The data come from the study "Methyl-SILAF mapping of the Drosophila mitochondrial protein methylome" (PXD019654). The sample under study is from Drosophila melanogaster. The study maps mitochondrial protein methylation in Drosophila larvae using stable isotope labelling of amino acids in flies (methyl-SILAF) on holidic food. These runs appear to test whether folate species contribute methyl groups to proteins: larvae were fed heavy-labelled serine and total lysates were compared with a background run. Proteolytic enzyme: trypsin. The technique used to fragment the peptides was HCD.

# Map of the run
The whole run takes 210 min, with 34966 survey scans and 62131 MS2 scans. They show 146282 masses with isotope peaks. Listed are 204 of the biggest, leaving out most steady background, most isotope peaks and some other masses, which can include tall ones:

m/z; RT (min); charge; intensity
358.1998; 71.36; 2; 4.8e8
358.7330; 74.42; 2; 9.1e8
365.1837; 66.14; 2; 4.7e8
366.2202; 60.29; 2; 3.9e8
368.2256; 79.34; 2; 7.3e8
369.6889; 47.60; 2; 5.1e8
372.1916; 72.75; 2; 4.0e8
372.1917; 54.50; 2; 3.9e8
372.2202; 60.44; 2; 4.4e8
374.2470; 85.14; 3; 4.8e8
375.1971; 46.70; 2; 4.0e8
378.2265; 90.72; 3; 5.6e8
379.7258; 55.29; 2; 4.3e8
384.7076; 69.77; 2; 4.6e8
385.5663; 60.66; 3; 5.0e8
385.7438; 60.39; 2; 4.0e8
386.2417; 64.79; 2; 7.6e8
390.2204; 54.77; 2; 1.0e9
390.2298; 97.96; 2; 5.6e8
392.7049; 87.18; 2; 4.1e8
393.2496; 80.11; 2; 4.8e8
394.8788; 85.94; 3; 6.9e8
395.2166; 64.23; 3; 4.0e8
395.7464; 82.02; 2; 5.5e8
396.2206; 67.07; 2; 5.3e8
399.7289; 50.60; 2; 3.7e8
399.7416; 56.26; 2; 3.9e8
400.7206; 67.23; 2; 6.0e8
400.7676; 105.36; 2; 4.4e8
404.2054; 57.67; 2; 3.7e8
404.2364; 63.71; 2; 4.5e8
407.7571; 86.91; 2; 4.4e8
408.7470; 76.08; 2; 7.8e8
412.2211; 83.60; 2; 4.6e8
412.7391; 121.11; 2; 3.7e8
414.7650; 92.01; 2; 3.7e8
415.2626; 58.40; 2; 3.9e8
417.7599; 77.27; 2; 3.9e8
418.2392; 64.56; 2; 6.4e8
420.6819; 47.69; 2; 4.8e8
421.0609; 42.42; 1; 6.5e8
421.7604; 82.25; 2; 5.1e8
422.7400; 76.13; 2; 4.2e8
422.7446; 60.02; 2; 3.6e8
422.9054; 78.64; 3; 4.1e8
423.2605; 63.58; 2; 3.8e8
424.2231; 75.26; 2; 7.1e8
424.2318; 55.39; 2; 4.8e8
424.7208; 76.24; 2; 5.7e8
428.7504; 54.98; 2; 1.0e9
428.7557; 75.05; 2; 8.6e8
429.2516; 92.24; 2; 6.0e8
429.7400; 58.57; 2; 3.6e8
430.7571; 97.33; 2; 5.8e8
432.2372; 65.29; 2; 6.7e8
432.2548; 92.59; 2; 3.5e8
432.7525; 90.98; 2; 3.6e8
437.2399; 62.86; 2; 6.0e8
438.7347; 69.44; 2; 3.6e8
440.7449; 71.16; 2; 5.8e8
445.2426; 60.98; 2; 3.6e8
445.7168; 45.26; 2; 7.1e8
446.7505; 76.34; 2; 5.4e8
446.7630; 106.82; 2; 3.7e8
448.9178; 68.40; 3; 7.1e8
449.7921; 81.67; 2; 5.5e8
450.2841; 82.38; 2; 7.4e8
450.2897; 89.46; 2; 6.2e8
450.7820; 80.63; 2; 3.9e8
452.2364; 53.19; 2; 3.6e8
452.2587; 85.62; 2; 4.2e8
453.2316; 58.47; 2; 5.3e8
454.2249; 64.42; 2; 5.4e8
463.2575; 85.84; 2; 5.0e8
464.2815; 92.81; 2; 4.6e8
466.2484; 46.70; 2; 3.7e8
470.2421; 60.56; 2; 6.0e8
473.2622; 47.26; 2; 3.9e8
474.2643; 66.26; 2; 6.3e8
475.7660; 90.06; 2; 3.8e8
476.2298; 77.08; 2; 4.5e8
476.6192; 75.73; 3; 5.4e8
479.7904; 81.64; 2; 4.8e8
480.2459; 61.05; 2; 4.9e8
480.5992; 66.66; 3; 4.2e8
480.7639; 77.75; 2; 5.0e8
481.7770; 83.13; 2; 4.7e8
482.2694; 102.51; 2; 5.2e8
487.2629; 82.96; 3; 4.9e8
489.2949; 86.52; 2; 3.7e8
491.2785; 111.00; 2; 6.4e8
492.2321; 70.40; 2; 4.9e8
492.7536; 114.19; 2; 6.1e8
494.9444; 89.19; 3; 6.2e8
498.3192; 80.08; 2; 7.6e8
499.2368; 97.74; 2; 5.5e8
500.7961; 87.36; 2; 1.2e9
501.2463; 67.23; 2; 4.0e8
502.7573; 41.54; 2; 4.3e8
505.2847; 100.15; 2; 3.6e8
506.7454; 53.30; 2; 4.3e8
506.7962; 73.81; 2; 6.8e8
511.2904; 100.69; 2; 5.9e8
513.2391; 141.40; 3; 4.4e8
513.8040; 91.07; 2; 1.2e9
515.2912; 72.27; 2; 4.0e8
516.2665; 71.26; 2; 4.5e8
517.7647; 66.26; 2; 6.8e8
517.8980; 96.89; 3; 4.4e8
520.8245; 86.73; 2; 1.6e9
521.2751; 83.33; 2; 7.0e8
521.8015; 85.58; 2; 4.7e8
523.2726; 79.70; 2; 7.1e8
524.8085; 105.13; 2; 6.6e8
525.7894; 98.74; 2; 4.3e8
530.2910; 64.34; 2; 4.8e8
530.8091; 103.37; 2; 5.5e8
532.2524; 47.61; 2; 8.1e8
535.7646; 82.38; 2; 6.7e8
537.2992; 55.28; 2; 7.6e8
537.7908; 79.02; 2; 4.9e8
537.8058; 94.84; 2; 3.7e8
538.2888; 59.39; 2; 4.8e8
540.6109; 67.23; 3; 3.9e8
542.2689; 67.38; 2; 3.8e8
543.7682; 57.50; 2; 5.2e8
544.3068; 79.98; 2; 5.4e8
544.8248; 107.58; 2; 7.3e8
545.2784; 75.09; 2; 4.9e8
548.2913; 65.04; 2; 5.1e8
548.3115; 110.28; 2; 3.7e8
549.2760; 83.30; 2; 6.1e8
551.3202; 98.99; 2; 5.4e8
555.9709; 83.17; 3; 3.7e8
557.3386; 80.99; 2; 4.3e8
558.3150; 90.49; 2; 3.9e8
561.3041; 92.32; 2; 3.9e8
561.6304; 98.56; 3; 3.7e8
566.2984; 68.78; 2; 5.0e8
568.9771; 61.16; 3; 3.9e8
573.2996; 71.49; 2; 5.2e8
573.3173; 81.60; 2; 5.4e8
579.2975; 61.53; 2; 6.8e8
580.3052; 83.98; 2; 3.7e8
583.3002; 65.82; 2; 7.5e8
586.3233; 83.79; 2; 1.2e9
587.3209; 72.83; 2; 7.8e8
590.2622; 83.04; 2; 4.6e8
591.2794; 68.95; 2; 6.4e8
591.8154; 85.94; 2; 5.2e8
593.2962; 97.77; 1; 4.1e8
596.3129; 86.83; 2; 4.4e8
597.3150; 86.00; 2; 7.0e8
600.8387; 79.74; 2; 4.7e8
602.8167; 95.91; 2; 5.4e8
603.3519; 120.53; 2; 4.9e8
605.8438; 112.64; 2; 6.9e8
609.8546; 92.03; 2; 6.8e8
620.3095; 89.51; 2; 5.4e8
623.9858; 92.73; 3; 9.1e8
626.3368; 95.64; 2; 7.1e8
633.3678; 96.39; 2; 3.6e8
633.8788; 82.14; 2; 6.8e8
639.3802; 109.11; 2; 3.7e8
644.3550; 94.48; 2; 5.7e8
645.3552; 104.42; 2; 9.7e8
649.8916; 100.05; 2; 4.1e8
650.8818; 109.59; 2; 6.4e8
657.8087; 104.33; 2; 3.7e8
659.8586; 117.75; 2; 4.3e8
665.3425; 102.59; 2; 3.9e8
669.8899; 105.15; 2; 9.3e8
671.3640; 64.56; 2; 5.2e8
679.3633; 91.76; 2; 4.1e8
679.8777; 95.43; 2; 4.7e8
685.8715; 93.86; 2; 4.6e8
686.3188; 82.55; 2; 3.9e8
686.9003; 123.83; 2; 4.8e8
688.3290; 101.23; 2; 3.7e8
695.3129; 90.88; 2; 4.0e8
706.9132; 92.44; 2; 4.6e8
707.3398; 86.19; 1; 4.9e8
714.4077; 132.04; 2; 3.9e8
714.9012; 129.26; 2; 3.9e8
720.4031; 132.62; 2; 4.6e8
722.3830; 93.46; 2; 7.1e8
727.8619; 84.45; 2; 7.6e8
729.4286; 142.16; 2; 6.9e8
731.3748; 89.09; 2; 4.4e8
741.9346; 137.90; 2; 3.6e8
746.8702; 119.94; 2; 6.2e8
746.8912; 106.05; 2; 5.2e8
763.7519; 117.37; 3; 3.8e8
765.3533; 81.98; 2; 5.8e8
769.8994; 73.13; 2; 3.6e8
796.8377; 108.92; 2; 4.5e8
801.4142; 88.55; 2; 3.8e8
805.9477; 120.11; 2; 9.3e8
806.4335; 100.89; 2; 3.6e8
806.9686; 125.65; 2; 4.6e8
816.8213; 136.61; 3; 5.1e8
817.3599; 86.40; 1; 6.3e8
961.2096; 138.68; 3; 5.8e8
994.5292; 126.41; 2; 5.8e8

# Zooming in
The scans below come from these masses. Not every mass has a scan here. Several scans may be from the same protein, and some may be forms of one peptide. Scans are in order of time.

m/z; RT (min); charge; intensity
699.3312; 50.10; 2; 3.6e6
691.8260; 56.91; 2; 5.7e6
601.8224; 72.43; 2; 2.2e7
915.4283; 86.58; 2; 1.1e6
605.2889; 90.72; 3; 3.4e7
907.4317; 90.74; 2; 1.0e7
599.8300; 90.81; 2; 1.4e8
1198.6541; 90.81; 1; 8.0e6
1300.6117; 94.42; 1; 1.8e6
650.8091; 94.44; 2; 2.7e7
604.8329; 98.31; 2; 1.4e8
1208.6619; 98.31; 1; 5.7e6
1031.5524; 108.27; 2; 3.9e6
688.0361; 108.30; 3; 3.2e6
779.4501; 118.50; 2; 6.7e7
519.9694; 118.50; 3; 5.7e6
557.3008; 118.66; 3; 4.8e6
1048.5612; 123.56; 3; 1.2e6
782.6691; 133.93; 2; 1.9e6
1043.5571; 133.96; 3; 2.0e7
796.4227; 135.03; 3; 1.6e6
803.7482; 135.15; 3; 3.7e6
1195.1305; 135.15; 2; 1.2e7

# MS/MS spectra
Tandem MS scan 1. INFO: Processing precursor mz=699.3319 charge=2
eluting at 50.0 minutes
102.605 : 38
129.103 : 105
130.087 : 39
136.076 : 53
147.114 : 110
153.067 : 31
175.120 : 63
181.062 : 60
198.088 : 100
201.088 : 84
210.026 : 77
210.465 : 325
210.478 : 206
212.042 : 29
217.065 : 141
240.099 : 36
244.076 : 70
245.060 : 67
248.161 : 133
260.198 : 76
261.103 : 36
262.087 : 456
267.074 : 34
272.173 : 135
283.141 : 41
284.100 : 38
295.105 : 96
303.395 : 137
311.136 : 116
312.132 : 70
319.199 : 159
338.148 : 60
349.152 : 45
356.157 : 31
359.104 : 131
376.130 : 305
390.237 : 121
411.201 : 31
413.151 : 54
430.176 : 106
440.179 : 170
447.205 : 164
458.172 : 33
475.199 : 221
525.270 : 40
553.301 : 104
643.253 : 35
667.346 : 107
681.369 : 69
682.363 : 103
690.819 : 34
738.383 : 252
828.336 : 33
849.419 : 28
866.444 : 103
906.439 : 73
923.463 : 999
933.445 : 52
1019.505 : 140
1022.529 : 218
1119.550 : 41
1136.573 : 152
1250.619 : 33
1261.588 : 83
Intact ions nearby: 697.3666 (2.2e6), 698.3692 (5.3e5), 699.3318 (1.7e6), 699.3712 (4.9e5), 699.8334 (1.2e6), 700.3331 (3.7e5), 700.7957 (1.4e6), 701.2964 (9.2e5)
Putative peptide: M[Oxidation]NNVGQANYAATK, 99%
Peaks accounted for:
* 129.103 = y1-H2O
* 130.087 = y1-NH3
* 136.076 = imm. Y
* 147.114 = y1
* 198.088 = b2-CH4SO
* 244.076 = b2-H2O
* 245.060 = b2-NH3
* 248.161 = y2
* 262.087 = b2
* 312.132 = b3-CH4SO
* 319.199 = y3
* 349.152 = int ANY
* 359.104 = b3-NH3
* 376.130 = b3
* 390.237 = y4
* 411.201 = b4-CH4SO
* 447.205 = a4
* 458.172 = b4-NH3
* 475.199 = b4
* 553.301 = y5
* 643.253 = b6-NH3
* 667.346 = y6
* 690.819 = prec-NH3^2+
* 738.383 = y7
* 828.336 = b8-NH3
* 849.419 = y8-NH3
* 866.444 = y8
* 906.439 = y9-NH3
* 923.463 = y9
* 1022.529 = y10
* 1119.550 = y11-NH3
* 1136.573 = y11
* 1250.619 = y12

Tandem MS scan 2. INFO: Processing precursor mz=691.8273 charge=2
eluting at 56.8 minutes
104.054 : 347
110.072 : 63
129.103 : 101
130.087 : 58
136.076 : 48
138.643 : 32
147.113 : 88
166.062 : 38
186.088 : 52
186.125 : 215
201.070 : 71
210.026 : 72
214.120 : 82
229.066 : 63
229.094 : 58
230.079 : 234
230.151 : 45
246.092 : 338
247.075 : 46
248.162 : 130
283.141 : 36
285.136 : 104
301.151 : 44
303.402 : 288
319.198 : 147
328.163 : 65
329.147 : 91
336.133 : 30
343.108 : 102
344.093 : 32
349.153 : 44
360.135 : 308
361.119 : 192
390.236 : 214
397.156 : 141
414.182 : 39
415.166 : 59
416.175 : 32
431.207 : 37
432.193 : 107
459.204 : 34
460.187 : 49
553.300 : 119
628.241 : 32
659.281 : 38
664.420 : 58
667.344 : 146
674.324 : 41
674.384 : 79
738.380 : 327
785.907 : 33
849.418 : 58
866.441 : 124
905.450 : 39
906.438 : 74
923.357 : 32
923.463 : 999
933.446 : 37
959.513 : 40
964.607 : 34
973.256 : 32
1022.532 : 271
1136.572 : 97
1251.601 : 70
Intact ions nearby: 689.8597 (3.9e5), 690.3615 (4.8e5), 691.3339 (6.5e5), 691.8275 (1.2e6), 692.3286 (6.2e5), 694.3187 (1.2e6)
Compared with scan 1, the neutral mass is about 15.01 Da lighter. Recurring here: that scan's y4, y5, y6, y7, y8, y9, y10 and y11. Moved by the same mass: that scan's b2 to 247.075, b3 to 361.119, b4 to 460.187.
Putative peptide: MN[Deamidated]NVGQANYAATK, 85% or MNN[Deamidated]VGQANYAATK, 10%
Localization is not certain.
Fragments explained for the leading candidate:
* 104.054 = imm. M
* 129.103 = y1-H2O
* 130.087 = y1-NH3
* 136.076 = imm. Y
* 147.113 = y1
* 186.088 = int GQ
* 186.125 = int NV-CO
* 214.120 = int NV
* 229.066 = b2-H2O
* 230.079 = int N[Deamidated]N
* 230.151 = y2-H2O
* 247.075 = b2
* 248.162 = y2
* 319.198 = y3
* 329.147 = int N[Deamidated]NV
* 343.108 = b3-H2O
* 344.093 = b3-NH3
* 349.153 = int ANY
* 361.119 = b3
* 390.236 = y4
* 432.193 = a4
* 460.187 = b4
* 553.300 = y5
* 628.241 = b6-NH3
* 667.344 = y6
* 738.380 = y7
* 849.418 = y8-NH3
* 866.441 = y8
* 905.450 = y9-H2O
* 906.438 = y9-NH3
* 923.463 = y9
* 1022.532 = y10
* 1136.572 = y11
* 1251.601 = y12

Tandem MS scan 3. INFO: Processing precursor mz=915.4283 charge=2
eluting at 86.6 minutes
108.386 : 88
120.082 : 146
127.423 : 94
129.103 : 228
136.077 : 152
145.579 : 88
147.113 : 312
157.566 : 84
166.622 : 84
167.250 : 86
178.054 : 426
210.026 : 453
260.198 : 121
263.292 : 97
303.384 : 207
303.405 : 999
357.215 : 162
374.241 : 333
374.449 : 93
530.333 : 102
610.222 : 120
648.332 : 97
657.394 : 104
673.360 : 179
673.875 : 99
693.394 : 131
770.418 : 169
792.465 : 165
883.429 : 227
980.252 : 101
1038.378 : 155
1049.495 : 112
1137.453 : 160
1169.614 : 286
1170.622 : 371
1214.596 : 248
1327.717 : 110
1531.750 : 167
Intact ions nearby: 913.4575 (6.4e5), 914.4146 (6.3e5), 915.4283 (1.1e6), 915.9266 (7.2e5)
Putative peptide: M[Oxidation]PERDYDDVYGVNLK, 90%
Peaks accounted for:
* 129.103 = y1-H2O
* 136.077 = imm. Y
* 147.113 = y1
* 260.198 = y2
* 357.215 = y3-NH3
* 374.241 = y3
* 530.333 = y5
* 693.394 = y6
* 792.465 = y7
* 883.429 = prec-CH4SO^2+
* 1038.378 = b8
* 1137.453 = b9

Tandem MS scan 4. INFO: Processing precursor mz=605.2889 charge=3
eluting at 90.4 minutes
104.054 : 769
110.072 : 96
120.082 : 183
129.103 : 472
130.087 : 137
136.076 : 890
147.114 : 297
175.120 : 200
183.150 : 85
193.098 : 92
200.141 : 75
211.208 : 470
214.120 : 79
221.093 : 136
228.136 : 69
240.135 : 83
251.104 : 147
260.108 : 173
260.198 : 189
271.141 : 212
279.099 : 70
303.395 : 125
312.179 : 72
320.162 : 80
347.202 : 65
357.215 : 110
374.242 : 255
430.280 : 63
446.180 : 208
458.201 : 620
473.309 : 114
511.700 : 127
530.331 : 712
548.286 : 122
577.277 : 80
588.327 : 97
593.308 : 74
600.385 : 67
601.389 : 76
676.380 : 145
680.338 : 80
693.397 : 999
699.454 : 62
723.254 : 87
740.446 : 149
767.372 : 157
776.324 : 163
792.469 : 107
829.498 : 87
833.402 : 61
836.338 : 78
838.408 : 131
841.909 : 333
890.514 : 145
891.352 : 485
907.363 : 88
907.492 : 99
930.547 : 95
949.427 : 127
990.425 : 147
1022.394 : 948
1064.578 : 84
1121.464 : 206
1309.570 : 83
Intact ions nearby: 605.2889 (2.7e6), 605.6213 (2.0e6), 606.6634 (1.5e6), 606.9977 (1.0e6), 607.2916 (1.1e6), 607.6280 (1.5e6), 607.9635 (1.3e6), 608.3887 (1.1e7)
Relative to scan 3, this peptide measures about 16.00 Da lighter. Recurring here: that scan's y1, y2, y3, y5, y6 and y7. Shifted by that mass: scan 3's b8 to 1022.394, b9 to 1121.464.
Putative peptide: MPERDYDDVYGVNLK, 99%
Peaks accounted for:
* 104.054 = imm. M
* 129.103 = y1-H2O
* 130.087 = y1-NH3
* 136.076 = imm. Y
* 147.114 = y1
* 193.098 = int YG-CO
* 200.141 = int NL-CO
* 214.120 = int VN
* 221.093 = int YG
* 228.136 = int NL
* 251.104 = int DY-CO
* 260.198 = y2
* 271.141 = int GVN
* 279.099 = int DY
* 320.162 = int VYG
* 347.202 = y6^2+
* 357.215 = y3-NH3
* 374.242 = y3
* 473.309 = y4
* 511.700 = b8^2+
* 530.331 = y5
* 693.397 = y6
* 776.324 = int PERDYD
* 792.469 = y7
* 833.402 = y14-NH3^2+
* 841.909 = y14^2+
* 907.363 = b7
* 907.492 = y8
* 1022.394 = b8
* 1121.464 = b9

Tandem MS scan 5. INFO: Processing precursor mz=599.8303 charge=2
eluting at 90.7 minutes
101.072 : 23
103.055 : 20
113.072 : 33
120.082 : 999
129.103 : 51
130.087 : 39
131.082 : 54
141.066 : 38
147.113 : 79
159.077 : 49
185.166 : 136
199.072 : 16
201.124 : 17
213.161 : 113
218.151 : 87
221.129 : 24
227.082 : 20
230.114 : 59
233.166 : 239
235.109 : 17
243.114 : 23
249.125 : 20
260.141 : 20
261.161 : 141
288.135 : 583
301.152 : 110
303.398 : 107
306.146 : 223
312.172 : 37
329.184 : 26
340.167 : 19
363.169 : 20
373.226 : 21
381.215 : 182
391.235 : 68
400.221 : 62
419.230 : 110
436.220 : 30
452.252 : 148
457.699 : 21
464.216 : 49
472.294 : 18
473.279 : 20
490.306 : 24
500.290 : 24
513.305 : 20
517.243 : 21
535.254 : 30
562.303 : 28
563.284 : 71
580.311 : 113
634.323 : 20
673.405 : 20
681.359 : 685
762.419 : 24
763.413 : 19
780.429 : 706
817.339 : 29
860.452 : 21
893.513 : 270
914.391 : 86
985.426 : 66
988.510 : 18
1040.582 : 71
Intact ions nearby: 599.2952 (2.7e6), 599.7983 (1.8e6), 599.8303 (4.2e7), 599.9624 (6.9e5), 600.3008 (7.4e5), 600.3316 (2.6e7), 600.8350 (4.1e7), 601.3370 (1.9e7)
Putative peptide: GTFLVTQAYAK, 99%
Peaks accounted for:
* 101.072 = imm. Q
* 120.082 = imm. F
* 129.103 = y1-H2O
* 130.087 = y1-NH3
* 131.082 = a2
* 141.066 = b2-H2O
* 147.113 = y1
* 159.077 = b2
* 185.166 = int LV-CO
* 201.124 = y2-NH3
* 213.161 = int LV
* 218.151 = y2
* 221.129 = int TF-CO
* 230.114 = int TQ
* 233.166 = int FL-CO
* 235.109 = int AY
* 249.125 = int TF
* 261.161 = int FL
* 288.135 = b3-H2O
* 301.152 = int TQA
* 306.146 = b3
* 329.184 = int VTQ
* 363.169 = int QAY
* 381.215 = y3
* 391.235 = a4
* 400.221 = int VTQA
* 419.230 = b4
* 452.252 = y4
* 464.216 = int TQAY
* 500.290 = b5-H2O
* 563.284 = y5-NH3
* 580.311 = y5
* 681.359 = y6
* 762.419 = y7-H2O
* 780.429 = y7
* 893.513 = y8
* 1040.582 = y9

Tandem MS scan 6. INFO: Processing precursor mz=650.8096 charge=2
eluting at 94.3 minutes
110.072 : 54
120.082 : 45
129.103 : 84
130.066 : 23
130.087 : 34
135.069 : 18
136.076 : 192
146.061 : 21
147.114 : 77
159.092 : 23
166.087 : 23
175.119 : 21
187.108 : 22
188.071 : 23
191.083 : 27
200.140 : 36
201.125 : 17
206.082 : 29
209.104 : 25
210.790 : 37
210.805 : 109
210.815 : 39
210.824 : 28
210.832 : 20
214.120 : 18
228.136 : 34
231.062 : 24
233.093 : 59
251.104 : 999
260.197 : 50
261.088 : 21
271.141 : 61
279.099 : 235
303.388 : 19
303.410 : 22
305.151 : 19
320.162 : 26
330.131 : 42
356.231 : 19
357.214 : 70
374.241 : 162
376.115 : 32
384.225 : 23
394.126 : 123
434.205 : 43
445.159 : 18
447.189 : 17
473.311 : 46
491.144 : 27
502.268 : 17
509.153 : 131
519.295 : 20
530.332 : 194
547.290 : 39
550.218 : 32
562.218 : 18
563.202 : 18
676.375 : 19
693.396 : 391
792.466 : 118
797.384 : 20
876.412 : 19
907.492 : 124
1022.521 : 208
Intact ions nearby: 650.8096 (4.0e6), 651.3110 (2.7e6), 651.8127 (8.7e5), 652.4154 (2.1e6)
Against scan 4, this peptide measures about 513.24 Da lighter. Shared peaks include scan 4's y1, y2, y3, y4, y5, y6, y7 and y8. Shifted by that mass: scan 4's b7 to 394.126 (b3 here), b8 to 509.153 (b4 here).
Putative peptide: DYDDVYGVNLK, 99%
Peaks accounted for:
* 129.103 = y1-H2O
* 130.087 = y1-NH3
* 136.076 = imm. Y
* 147.114 = y1
* 200.140 = int NL-CO
* 214.120 = int VN
* 228.136 = int NL
* 231.062 = int DD
* 251.104 = a2
* 260.197 = y2
* 261.088 = b2-H2O
* 271.141 = int GVN
* 279.099 = b2
* 320.162 = int VYG
* 330.131 = int DDV
* 356.231 = y3-H2O
* 357.214 = y3-NH3
* 374.241 = y3
* 376.115 = b3-H2O
* 384.225 = int GVNL
* 394.126 = b3
* 434.205 = int YGVN
* 473.311 = y4
* 491.144 = b4-H2O
* 509.153 = b4
* 530.332 = y5
* 676.375 = y6-NH3
* 693.396 = y6
* 792.466 = y7
* 907.492 = y8
* 1022.521 = y9

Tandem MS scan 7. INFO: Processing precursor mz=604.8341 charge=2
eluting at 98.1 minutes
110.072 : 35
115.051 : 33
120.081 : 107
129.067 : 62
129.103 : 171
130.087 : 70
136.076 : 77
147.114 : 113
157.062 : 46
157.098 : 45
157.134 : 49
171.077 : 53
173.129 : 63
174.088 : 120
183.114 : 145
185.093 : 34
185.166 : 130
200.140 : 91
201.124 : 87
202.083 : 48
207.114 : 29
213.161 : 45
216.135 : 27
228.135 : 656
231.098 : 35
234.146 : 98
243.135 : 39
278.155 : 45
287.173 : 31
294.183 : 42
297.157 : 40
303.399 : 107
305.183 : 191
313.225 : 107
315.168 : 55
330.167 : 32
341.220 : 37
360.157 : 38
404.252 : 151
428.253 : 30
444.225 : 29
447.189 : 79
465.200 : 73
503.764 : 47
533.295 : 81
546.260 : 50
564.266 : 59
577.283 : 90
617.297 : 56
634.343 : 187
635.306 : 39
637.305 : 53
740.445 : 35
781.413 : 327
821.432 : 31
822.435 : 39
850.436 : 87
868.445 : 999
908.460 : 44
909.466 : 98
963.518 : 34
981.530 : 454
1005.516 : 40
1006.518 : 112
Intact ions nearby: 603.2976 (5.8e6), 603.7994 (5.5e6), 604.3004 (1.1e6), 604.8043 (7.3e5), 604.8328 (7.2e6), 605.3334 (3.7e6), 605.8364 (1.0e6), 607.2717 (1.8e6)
Putative peptide: AGVISFTEVASK, 99%
Peaks accounted for:
* 120.081 = imm. F
* 129.067 = b2
* 129.103 = y1-H2O
* 130.087 = y1-NH3
* 147.114 = y1
* 157.098 = int GV
* 173.129 = int IS-CO
* 183.114 = int IS-H2O
* 185.166 = int VI-CO
* 200.140 = a3
* 201.124 = int IS
* 213.161 = int VI
* 216.135 = y2-H2O
* 228.135 = b3
* 231.098 = int TE
* 234.146 = y2
* 287.173 = y3-H2O
* 305.183 = y3
* 313.225 = a4
* 330.167 = int TEV
* 341.220 = b4
* 404.252 = y4
* 428.253 = b5
* 465.200 = int SFTE
* 533.295 = y5
* 634.343 = y6
* 781.413 = y7
* 850.436 = y8-H2O
* 868.445 = y8
* 963.518 = y9-H2O
* 981.530 = y9

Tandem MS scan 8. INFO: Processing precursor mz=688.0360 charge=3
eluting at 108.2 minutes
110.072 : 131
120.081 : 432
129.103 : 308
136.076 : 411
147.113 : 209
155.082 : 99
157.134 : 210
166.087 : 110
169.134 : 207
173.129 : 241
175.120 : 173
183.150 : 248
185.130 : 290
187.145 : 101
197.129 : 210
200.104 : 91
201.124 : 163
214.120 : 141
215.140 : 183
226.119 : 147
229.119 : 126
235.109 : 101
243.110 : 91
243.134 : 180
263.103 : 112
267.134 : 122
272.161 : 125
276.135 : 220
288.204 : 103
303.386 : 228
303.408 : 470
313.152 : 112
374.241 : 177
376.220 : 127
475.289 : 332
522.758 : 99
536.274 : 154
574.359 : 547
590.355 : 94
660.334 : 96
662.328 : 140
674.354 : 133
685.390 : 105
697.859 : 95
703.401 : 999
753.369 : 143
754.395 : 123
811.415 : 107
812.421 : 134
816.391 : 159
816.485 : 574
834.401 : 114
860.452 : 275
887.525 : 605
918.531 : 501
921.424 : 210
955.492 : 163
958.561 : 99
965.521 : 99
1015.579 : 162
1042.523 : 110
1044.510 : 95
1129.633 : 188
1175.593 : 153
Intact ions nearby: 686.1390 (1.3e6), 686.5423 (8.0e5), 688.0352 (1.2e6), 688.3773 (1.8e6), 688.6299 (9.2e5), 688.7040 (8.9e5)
Putative peptide: LASPQSSYVNGAAIEVTGGLK, 99%
Peaks accounted for:
* 129.103 = y1-H2O
* 136.076 = imm. Y
* 147.113 = y1
* 157.134 = a2
* 173.129 = int VT-CO
* 185.130 = b2
* 200.104 = int GAA
* 201.124 = int VT
* 214.120 = int VN
* 215.140 = int IE-CO
* 226.119 = int PQ
* 229.119 = int EV
* 243.110 = int NGA
* 243.134 = int IE
* 272.161 = b3
* 313.152 = int SPQ
* 374.241 = y4
* 475.289 = y5
* 574.359 = y6
* 685.390 = y7-H2O
* 703.401 = y7
* 816.391 = b8-H2O
* 816.485 = y8
* 834.401 = b8
* 887.525 = y9
* 958.561 = y10
* 1015.579 = y11
* 1129.633 = y12

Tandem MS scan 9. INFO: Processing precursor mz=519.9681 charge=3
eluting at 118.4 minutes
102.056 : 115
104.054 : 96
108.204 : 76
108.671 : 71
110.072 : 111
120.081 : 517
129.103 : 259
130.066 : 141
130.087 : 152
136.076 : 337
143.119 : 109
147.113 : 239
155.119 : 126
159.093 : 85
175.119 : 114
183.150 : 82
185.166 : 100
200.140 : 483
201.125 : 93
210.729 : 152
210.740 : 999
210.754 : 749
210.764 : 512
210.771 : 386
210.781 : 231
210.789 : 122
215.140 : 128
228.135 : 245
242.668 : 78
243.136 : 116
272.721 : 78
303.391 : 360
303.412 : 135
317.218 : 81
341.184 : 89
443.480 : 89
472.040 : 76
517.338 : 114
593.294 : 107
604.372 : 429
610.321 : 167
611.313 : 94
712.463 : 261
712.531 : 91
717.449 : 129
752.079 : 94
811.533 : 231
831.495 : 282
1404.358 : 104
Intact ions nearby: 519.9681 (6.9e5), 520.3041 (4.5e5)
Putative peptide: LENGTIVNLSSIVAK, 99%
Peaks accounted for:
* 102.056 = imm. E
* 129.103 = y1-H2O
* 130.087 = y1-NH3
* 147.113 = y1
* 200.140 = y2-H2O
* 201.125 = y2-NH3
* 215.140 = a2
* 243.136 = b2
* 317.218 = y3
* 517.338 = y5
* 604.372 = y6
* 610.321 = b6-H2O
* 611.313 = b6-NH3
* 717.449 = y7
* 831.495 = y8

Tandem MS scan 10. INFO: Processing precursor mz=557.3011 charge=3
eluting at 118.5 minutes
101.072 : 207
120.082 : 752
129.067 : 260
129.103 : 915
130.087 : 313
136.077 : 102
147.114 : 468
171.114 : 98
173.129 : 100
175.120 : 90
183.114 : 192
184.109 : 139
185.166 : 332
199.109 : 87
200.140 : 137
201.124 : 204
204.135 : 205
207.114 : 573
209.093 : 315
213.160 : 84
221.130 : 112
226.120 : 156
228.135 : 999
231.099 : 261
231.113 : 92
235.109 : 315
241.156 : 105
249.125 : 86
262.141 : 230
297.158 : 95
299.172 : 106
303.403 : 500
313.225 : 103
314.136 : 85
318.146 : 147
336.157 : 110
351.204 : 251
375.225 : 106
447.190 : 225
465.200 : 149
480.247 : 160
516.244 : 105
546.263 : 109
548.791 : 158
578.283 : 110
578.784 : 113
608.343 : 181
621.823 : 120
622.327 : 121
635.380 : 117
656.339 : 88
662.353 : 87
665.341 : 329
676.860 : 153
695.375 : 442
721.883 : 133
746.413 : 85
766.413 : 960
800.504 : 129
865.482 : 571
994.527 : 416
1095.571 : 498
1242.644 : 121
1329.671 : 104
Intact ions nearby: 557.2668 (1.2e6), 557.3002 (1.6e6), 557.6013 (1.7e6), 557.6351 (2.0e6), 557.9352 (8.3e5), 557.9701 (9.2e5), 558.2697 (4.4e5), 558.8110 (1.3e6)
Against scan 7, the neutral mass is about 461.23 Da heavier. Recurring here: that scan's b2, b3 and y1. Shifted by that mass: that scan's y2 to 695.375 (y6 here), y3 to 766.413 (y7 here), y4 to 865.482 (y8 here), y5 to 994.527 (y9 here), y6 to 1095.571 (y10 here).
Putative peptide: AGVISFTEVASKEFGK, 99%
Peaks accounted for:
* 101.072 = a2
* 120.082 = imm. F
* 129.067 = b2
* 129.103 = y1-H2O
* 130.087 = y1-NH3
* 147.114 = y1
* 171.114 = int VA
* 173.129 = int IS-CO
* 183.114 = int IS-H2O
* 185.166 = int VI-CO
* 200.140 = a3
* 201.124 = int IS
* 204.135 = y2
* 207.114 = int SF-CO
* 213.160 = int VI
* 221.130 = int FT-CO
* 228.135 = b3
* 231.099 = int TE
* 231.113 = int FT-H2O
* 235.109 = int SF
* 249.125 = int FT
* 318.146 = int SFT-H2O
* 336.157 = int SFT
* 351.204 = y3
* 465.200 = int SFTE
* 480.247 = y4
* 608.343 = y5
* 621.823 = y11^2+
* 622.327 = y11^2+ isotope
* 656.339 = y12-H2O^2+
* 665.341 = y12^2+
* 695.375 = y6
* 721.883 = y13^2+
* 766.413 = y7
* 865.482 = y8
* 994.527 = y9
* 1095.571 = y10
* 1242.644 = y11
* 1329.671 = y12

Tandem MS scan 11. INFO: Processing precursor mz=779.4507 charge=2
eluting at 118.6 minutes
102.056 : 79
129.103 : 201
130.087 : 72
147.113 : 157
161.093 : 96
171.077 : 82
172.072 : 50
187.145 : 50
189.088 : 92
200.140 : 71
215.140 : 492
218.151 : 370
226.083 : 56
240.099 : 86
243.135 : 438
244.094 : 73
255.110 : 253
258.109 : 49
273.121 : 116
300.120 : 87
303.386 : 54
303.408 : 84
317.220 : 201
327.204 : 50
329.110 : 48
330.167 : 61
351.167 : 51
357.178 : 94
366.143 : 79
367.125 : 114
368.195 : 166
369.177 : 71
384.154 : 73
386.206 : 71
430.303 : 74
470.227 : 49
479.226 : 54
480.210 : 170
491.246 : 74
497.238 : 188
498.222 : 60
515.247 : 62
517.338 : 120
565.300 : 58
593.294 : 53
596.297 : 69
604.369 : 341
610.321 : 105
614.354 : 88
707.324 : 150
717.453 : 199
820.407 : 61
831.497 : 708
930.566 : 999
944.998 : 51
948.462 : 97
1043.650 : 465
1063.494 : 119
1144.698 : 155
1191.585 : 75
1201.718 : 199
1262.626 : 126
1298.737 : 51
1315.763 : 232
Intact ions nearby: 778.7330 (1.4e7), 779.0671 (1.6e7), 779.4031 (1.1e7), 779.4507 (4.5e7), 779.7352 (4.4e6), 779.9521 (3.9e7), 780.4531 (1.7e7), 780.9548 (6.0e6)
Same neutral mass as scan 9, at another charge and at about the same time. The peaks in common include that scan's b2, y1, y3, y5, y6, y7 and y8.
Putative peptide: LENGTIVNLSSIVAK, 99%
Peaks accounted for:
* 102.056 = imm. E
* 129.103 = y1-H2O
* 130.087 = y1-NH3
* 147.113 = y1
* 172.072 = int NG
* 200.140 = y2-H2O
* 215.140 = a2
* 218.151 = y2
* 226.083 = int EN-H2O
* 243.135 = b2
* 244.094 = int EN
* 255.110 = int NGT-H2O
* 273.121 = int NGT
* 317.220 = y3
* 327.204 = int IVN
* 357.178 = b3
* 386.206 = int NGTI
* 430.303 = y4
* 497.238 = b5-H2O
* 498.222 = b5-NH3
* 515.247 = b5
* 517.338 = y5
* 604.369 = y6
* 610.321 = b6-H2O
* 717.453 = y7
* 831.497 = y8
* 930.566 = y9
* 1043.650 = y10
* 1144.698 = y11
* 1201.718 = y12
* 1298.737 = y13-NH3
* 1315.763 = y13
Probable second peptide in the scan: TSEQALLDTIAKDGAISEASDAK, charge 3, m/z 778.73; its peaks: b2 189.088, y5 491.246, y7 707.324, y8 820.407, y10 948.462, y11 1063.494, y12 1191.585, y13 1262.626

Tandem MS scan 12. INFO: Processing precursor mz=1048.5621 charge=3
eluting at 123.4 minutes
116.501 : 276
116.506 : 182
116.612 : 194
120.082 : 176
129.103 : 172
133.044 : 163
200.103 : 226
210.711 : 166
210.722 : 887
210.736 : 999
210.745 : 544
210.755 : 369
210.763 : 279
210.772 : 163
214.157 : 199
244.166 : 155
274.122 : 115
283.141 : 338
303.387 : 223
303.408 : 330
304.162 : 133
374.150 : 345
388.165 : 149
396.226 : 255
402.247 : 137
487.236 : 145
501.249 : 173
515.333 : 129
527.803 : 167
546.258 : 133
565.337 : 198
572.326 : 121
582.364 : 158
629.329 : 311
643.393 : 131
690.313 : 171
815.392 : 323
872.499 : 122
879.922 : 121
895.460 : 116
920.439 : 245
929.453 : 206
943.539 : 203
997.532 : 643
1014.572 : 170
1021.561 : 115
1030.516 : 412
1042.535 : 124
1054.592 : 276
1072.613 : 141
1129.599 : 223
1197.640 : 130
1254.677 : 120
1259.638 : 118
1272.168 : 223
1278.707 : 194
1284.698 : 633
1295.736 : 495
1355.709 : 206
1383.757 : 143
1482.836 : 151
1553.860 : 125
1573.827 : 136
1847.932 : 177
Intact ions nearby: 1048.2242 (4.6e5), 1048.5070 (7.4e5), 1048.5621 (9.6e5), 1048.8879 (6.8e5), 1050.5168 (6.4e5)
Putative peptide: VNC[Carbamidomethyl]ILPGYIDTPM[Oxidation]VAVVPDSVKQEVVQR picked at isotope +1, 80% or VNC[Carbamidomethyl]ILP[Oxidation]GYIDTPMVAVVPDSVKQEVVQR picked at isotope +1, 5%
Localization is not certain.
Fragments explained for the leading candidate:
* 133.044 = imm. C(cam)
* 374.150 = b3
* 402.247 = y3
* 487.236 = b4
* 527.803 = y9-H2O^2+
* 1042.535 = prec-NH3^3+
* 1054.592 = y9-H2O
* 1072.613 = y9
* 1272.168 = y23^2+
* 1284.698 = y11
* 1383.757 = y12
* 1482.836 = y13
* 1553.860 = y14

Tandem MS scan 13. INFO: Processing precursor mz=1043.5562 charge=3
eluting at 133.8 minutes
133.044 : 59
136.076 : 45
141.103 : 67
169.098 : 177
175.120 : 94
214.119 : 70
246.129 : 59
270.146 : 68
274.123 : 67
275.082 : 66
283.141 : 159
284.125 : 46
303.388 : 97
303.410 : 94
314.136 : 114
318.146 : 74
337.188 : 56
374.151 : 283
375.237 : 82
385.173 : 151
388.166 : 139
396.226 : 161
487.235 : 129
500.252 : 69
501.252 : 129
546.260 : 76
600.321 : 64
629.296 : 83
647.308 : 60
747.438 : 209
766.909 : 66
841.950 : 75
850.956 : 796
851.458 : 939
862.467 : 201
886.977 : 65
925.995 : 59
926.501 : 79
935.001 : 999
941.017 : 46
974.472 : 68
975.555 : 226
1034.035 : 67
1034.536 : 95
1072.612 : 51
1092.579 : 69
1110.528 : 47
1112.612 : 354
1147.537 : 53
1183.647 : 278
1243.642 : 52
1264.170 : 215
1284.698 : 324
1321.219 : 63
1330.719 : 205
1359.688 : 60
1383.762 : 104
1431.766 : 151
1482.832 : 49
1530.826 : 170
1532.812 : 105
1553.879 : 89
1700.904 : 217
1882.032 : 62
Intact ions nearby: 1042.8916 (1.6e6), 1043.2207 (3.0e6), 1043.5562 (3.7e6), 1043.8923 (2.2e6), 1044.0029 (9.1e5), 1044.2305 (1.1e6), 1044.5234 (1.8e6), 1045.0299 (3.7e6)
Putative peptide: VNC[Carbamidomethyl]ILPGYIDTPMVAVVPDSVKQEVVQR picked at isotope +2, 90%
Peaks accounted for:
* 133.044 = imm. C(cam)
* 136.076 = imm. Y
* 175.120 = y1
* 214.119 = b2
* 374.151 = b3
* 487.235 = b4
* 600.321 = b5
* 941.017 = y17^2+
* 1072.612 = y9
* 1264.170 = y23^2+
* 1284.698 = y11
* 1383.762 = y12
* 1482.832 = y13
* 1553.879 = y14

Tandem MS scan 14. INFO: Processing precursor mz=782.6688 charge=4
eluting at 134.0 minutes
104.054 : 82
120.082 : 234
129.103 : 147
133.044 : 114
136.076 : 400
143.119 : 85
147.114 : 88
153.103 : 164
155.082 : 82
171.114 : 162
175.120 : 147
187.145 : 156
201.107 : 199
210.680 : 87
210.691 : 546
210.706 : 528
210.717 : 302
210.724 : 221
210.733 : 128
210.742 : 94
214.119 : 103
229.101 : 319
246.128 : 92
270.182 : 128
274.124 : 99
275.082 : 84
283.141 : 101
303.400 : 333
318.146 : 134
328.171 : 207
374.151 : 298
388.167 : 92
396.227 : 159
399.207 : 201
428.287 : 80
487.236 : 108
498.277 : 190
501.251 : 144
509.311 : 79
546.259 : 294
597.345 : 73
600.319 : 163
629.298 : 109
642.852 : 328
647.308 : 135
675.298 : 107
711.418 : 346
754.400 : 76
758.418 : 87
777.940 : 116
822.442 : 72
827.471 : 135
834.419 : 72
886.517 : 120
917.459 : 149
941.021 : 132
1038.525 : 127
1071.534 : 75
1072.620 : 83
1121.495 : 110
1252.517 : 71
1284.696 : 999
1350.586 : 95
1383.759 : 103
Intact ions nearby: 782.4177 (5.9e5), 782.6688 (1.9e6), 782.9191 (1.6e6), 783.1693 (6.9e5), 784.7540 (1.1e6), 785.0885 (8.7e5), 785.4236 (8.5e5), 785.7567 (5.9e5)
Putative peptide: VNC[Carbamidomethyl]ILPGYIDTPMVAVVPDSVKQEVVQR picked at isotope +1, 90%
Peaks accounted for:
* 104.054 = imm. M
* 133.044 = imm. C(cam)
* 136.076 = imm. Y
* 175.120 = y1
* 214.119 = b2
* 270.182 = int VAV
* 318.146 = int PGY
* 328.171 = int PMV
* 374.151 = b3
* 388.167 = int NC[Carbamidomethyl]I
* 399.207 = int PMVA
* 487.236 = b4
* 498.277 = int PMVAV
* 501.251 = int NC[Carbamidomethyl]IL
* 546.259 = int PGYID
* 597.345 = int PMVAVV
* 600.319 = b5
* 642.852 = y11^2+
* 647.308 = int PGYIDT
* 754.400 = b7
* 758.418 = y6
* 886.517 = y7
* 917.459 = b8
* 941.021 = y17^2+
* 1072.620 = y9
* 1284.696 = y11
* 1383.759 = y12

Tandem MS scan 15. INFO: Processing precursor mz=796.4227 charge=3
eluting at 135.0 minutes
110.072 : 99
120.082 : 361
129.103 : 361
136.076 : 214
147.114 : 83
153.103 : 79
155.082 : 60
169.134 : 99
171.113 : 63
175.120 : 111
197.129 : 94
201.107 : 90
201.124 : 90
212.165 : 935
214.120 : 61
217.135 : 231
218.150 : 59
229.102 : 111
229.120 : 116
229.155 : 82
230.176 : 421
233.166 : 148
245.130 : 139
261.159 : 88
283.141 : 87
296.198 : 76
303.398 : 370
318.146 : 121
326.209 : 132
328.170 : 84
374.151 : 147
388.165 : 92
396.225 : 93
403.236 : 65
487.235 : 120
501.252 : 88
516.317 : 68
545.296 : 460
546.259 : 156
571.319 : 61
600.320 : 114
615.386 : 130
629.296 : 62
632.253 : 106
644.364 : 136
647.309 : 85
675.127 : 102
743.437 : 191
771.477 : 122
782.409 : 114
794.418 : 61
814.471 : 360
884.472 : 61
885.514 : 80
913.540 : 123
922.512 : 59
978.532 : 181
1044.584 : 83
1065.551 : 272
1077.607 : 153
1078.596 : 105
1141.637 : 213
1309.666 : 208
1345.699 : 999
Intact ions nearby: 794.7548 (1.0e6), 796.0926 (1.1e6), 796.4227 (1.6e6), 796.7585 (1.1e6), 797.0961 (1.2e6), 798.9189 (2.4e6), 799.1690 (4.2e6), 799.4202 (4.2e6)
Putative peptide: VNC[Carbamidomethyl]ILPGYIDTPMVAVVPDSVK, 99%
Peaks accounted for:
* 129.103 = y1-H2O
* 136.076 = imm. Y
* 147.114 = y1
* 214.120 = b2
* 229.155 = y2-NH3
* 296.198 = int VVP
* 318.146 = int PGY
* 328.170 = int PMV
* 374.151 = b3
* 388.165 = int NC[Carbamidomethyl]I
* 487.235 = b4
* 501.252 = int NC[Carbamidomethyl]IL
* 545.296 = y5
* 546.259 = int PGYID
* 571.319 = y11^2+
* 600.320 = b5
* 644.364 = y6
* 647.309 = int PGYIDT
* 743.437 = y7
* 814.471 = y8
* 913.540 = y9
* 1044.584 = y10
* 1141.637 = y11

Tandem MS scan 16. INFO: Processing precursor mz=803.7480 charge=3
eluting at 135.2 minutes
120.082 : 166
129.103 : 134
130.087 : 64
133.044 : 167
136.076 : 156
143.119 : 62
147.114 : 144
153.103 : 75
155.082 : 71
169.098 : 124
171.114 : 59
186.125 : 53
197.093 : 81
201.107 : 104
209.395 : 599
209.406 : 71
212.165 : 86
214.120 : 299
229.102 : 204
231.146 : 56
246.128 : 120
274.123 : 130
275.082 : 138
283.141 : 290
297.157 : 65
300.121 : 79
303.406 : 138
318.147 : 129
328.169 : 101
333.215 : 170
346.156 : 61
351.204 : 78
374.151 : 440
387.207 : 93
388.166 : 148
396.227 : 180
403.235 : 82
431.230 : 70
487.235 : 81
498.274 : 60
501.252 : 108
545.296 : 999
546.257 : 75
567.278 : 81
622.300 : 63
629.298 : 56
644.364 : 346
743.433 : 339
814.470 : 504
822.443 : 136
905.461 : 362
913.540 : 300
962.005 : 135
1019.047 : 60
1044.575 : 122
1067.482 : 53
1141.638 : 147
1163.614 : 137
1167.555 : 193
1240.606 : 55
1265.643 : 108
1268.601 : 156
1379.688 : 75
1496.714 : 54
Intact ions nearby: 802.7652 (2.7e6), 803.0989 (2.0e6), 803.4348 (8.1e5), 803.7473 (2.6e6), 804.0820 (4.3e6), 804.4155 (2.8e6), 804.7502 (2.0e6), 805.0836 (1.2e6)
Against scan 15, the neutral mass is about 21.98 Da heavier. The peaks in common include that scan's y1, y5, y6, y7, y8, y9, y10 and y11.
Putative peptide: VNC[Carbamidomethyl]ILPGYIDTPMVAVVPDSVK with a sodium ion in place of a proton (+21.982 Da) (unlocalised), 90%
Peaks accounted for:
* 129.103 = y1-H2O
* 130.087 = y1-NH3
* 133.044 = imm. C(cam)
* 136.076 = imm. Y
* 143.119 = int VA-CO
* 147.114 = y1
* 155.082 = int PG
* 171.114 = int VA
* 186.125 = a2
* 197.093 = b2-NH3
* 201.107 = int PM-CO
* 214.120 = b2
* 229.102 = int PM
* 246.128 = int C[Carbamidomethyl]I-CO
* 274.123 = int C[Carbamidomethyl]I
* 275.082 = int NC[Carbamidomethyl]
* 300.121 = int PDS
* 318.147 = int PGY
* 328.169 = int PMV
* 333.215 = y3
* 346.156 = a3
* 374.151 = b3
* 387.207 = int C[Carbamidomethyl]IL
* 388.166 = int NC[Carbamidomethyl]I
* 431.230 = int LPGY
* 487.235 = b4
* 498.274 = int PMVAV
* 501.252 = int NC[Carbamidomethyl]IL
* 545.296 = y5
* 644.364 = y6
* 743.433 = y7
* 814.470 = y8
* 905.461 = y17^2+
* 913.540 = y9
* 962.005 = y18^2+
* 1044.575 = y10
* 1141.638 = y11
* 1167.555 = b10
* 1240.606 = a11
* 1268.601 = b11
* 1379.688 = y13

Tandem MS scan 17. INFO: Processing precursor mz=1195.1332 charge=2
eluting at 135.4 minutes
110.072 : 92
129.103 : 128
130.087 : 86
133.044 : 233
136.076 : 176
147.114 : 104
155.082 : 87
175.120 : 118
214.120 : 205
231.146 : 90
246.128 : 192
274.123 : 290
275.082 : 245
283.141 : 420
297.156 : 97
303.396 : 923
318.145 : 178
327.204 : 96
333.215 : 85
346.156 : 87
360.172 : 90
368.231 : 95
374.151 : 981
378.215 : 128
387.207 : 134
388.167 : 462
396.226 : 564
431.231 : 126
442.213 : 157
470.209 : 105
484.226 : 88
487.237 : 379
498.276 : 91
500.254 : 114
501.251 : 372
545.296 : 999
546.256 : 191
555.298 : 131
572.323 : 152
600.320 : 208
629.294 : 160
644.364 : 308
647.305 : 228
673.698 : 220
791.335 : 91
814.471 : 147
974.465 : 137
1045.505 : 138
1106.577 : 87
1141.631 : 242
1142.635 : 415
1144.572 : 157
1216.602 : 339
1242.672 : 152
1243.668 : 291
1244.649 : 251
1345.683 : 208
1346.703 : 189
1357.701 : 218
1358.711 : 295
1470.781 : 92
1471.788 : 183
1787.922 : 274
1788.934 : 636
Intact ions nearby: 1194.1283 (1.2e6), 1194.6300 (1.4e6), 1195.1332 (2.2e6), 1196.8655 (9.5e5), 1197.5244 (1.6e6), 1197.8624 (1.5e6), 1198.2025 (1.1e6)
Putative peptide: VNC[Carbamidomethyl]ILPGYIDTPMVAVVPDSVK picked at isotope +2, 99%
Peaks accounted for:
* 129.103 = y1-H2O
* 130.087 = y1-NH3
* 133.044 = imm. C(cam)
* 136.076 = imm. Y
* 147.114 = y1
* 214.120 = b2
* 318.145 = int PGY
* 333.215 = y3
* 346.156 = a3
* 374.151 = b3
* 387.207 = int C[Carbamidomethyl]IL
* 388.167 = int NC[Carbamidomethyl]I
* 431.231 = int LPGY
* 470.209 = b4-NH3
* 487.237 = b4
* 498.276 = int PMVAV
* 501.251 = int NC[Carbamidomethyl]IL
* 545.296 = y5
* 546.256 = int PGYID
* 572.323 = a5
* 600.320 = b5
* 644.364 = y6
* 647.305 = int PGYIDT
* 814.471 = y8
* 1141.631 = y11
* 1142.635 = y11 isotope
* 1242.672 = y12
* 1243.668 = y12 isotope
* 1357.701 = y13
* 1358.711 = y13 isotope
* 1470.781 = y14
* 1471.788 = y14 isotope
* 1787.922 = y17
* 1788.934 = y17 isotope

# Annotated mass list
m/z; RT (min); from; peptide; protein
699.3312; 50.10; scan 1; M[Oxidation]NNVGQANYAATK; CG3603-PA (B4F631)
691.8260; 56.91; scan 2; MN[Deamidated]NVGQANYAATK (site uncertain); CG3603-PA (B4F631)
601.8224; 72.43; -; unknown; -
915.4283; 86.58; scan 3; M[Oxidation]PERDYDDVYGVNLK; CG3603-PA (B4F631)
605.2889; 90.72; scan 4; MPERDYDDVYGVNLK; CG3603-PA (B4F631)
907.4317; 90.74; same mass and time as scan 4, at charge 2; MPERDYDDVYGVNLK; CG3603-PA (B4F631)
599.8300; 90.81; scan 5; GTFLVTQAYAK; CG3603-PA (B4F631)
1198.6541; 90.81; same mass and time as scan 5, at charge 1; GTFLVTQAYAK; CG3603-PA (B4F631)
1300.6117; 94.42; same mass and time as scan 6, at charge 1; DYDDVYGVNLK; CG3603-PA (B4F631)
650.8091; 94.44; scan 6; DYDDVYGVNLK; CG3603-PA (B4F631)
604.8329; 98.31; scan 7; AGVISFTEVASK; CG3603-PA (B4F631)
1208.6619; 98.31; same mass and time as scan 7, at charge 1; AGVISFTEVASK; CG3603-PA (B4F631)
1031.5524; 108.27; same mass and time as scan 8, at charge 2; LASPQSSYVNGAAIEVTGGLK; CG3603-PA (B4F631)
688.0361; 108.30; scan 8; LASPQSSYVNGAAIEVTGGLK; CG3603-PA (B4F631)
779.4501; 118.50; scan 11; LENGTIVNLSSIVAK; CG3603-PA (B4F631)
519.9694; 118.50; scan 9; LENGTIVNLSSIVAK; CG3603-PA (B4F631)
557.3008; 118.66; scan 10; AGVISFTEVASKEFGK; CG3603-PA (B4F631)
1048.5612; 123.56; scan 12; VNC[Carbamidomethyl]ILPGYIDTPM[Oxidation]VAVVPDSVKQEVVQR picked at isotope +1 (site uncertain); CG3603-PA (B4F631)
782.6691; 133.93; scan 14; VNC[Carbamidomethyl]ILPGYIDTPMVAVVPDSVKQEVVQR picked at isotope +1; CG3603-PA (B4F631)
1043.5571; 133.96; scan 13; VNC[Carbamidomethyl]ILPGYIDTPMVAVVPDSVKQEVVQR picked at isotope +2; CG3603-PA (B4F631)
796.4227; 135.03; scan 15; VNC[Carbamidomethyl]ILPGYIDTPMVAVVPDSVK; CG3603-PA (B4F631)
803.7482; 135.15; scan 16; VNC[Carbamidomethyl]ILPGYIDTPMVAVVPDSVK, carrying a sodium ion in place of a proton (+21.982 Da) at an undetermined site; CG3603-PA (B4F631)
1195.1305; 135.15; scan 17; VNC[Carbamidomethyl]ILPGYIDTPMVAVVPDSVK picked at isotope +2; CG3603-PA (B4F631)

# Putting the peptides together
- Scans 1, 2, 3, 4, 5, 6, 7, 8, 9, 10, 11, 12, 13, 14, 15, 16 and 17: 10 peptides of CG3603-PA (CG3603, B4F631). These scans cover residues 103-128, 135-178, 183-210 and 229-249 of its 249 residues.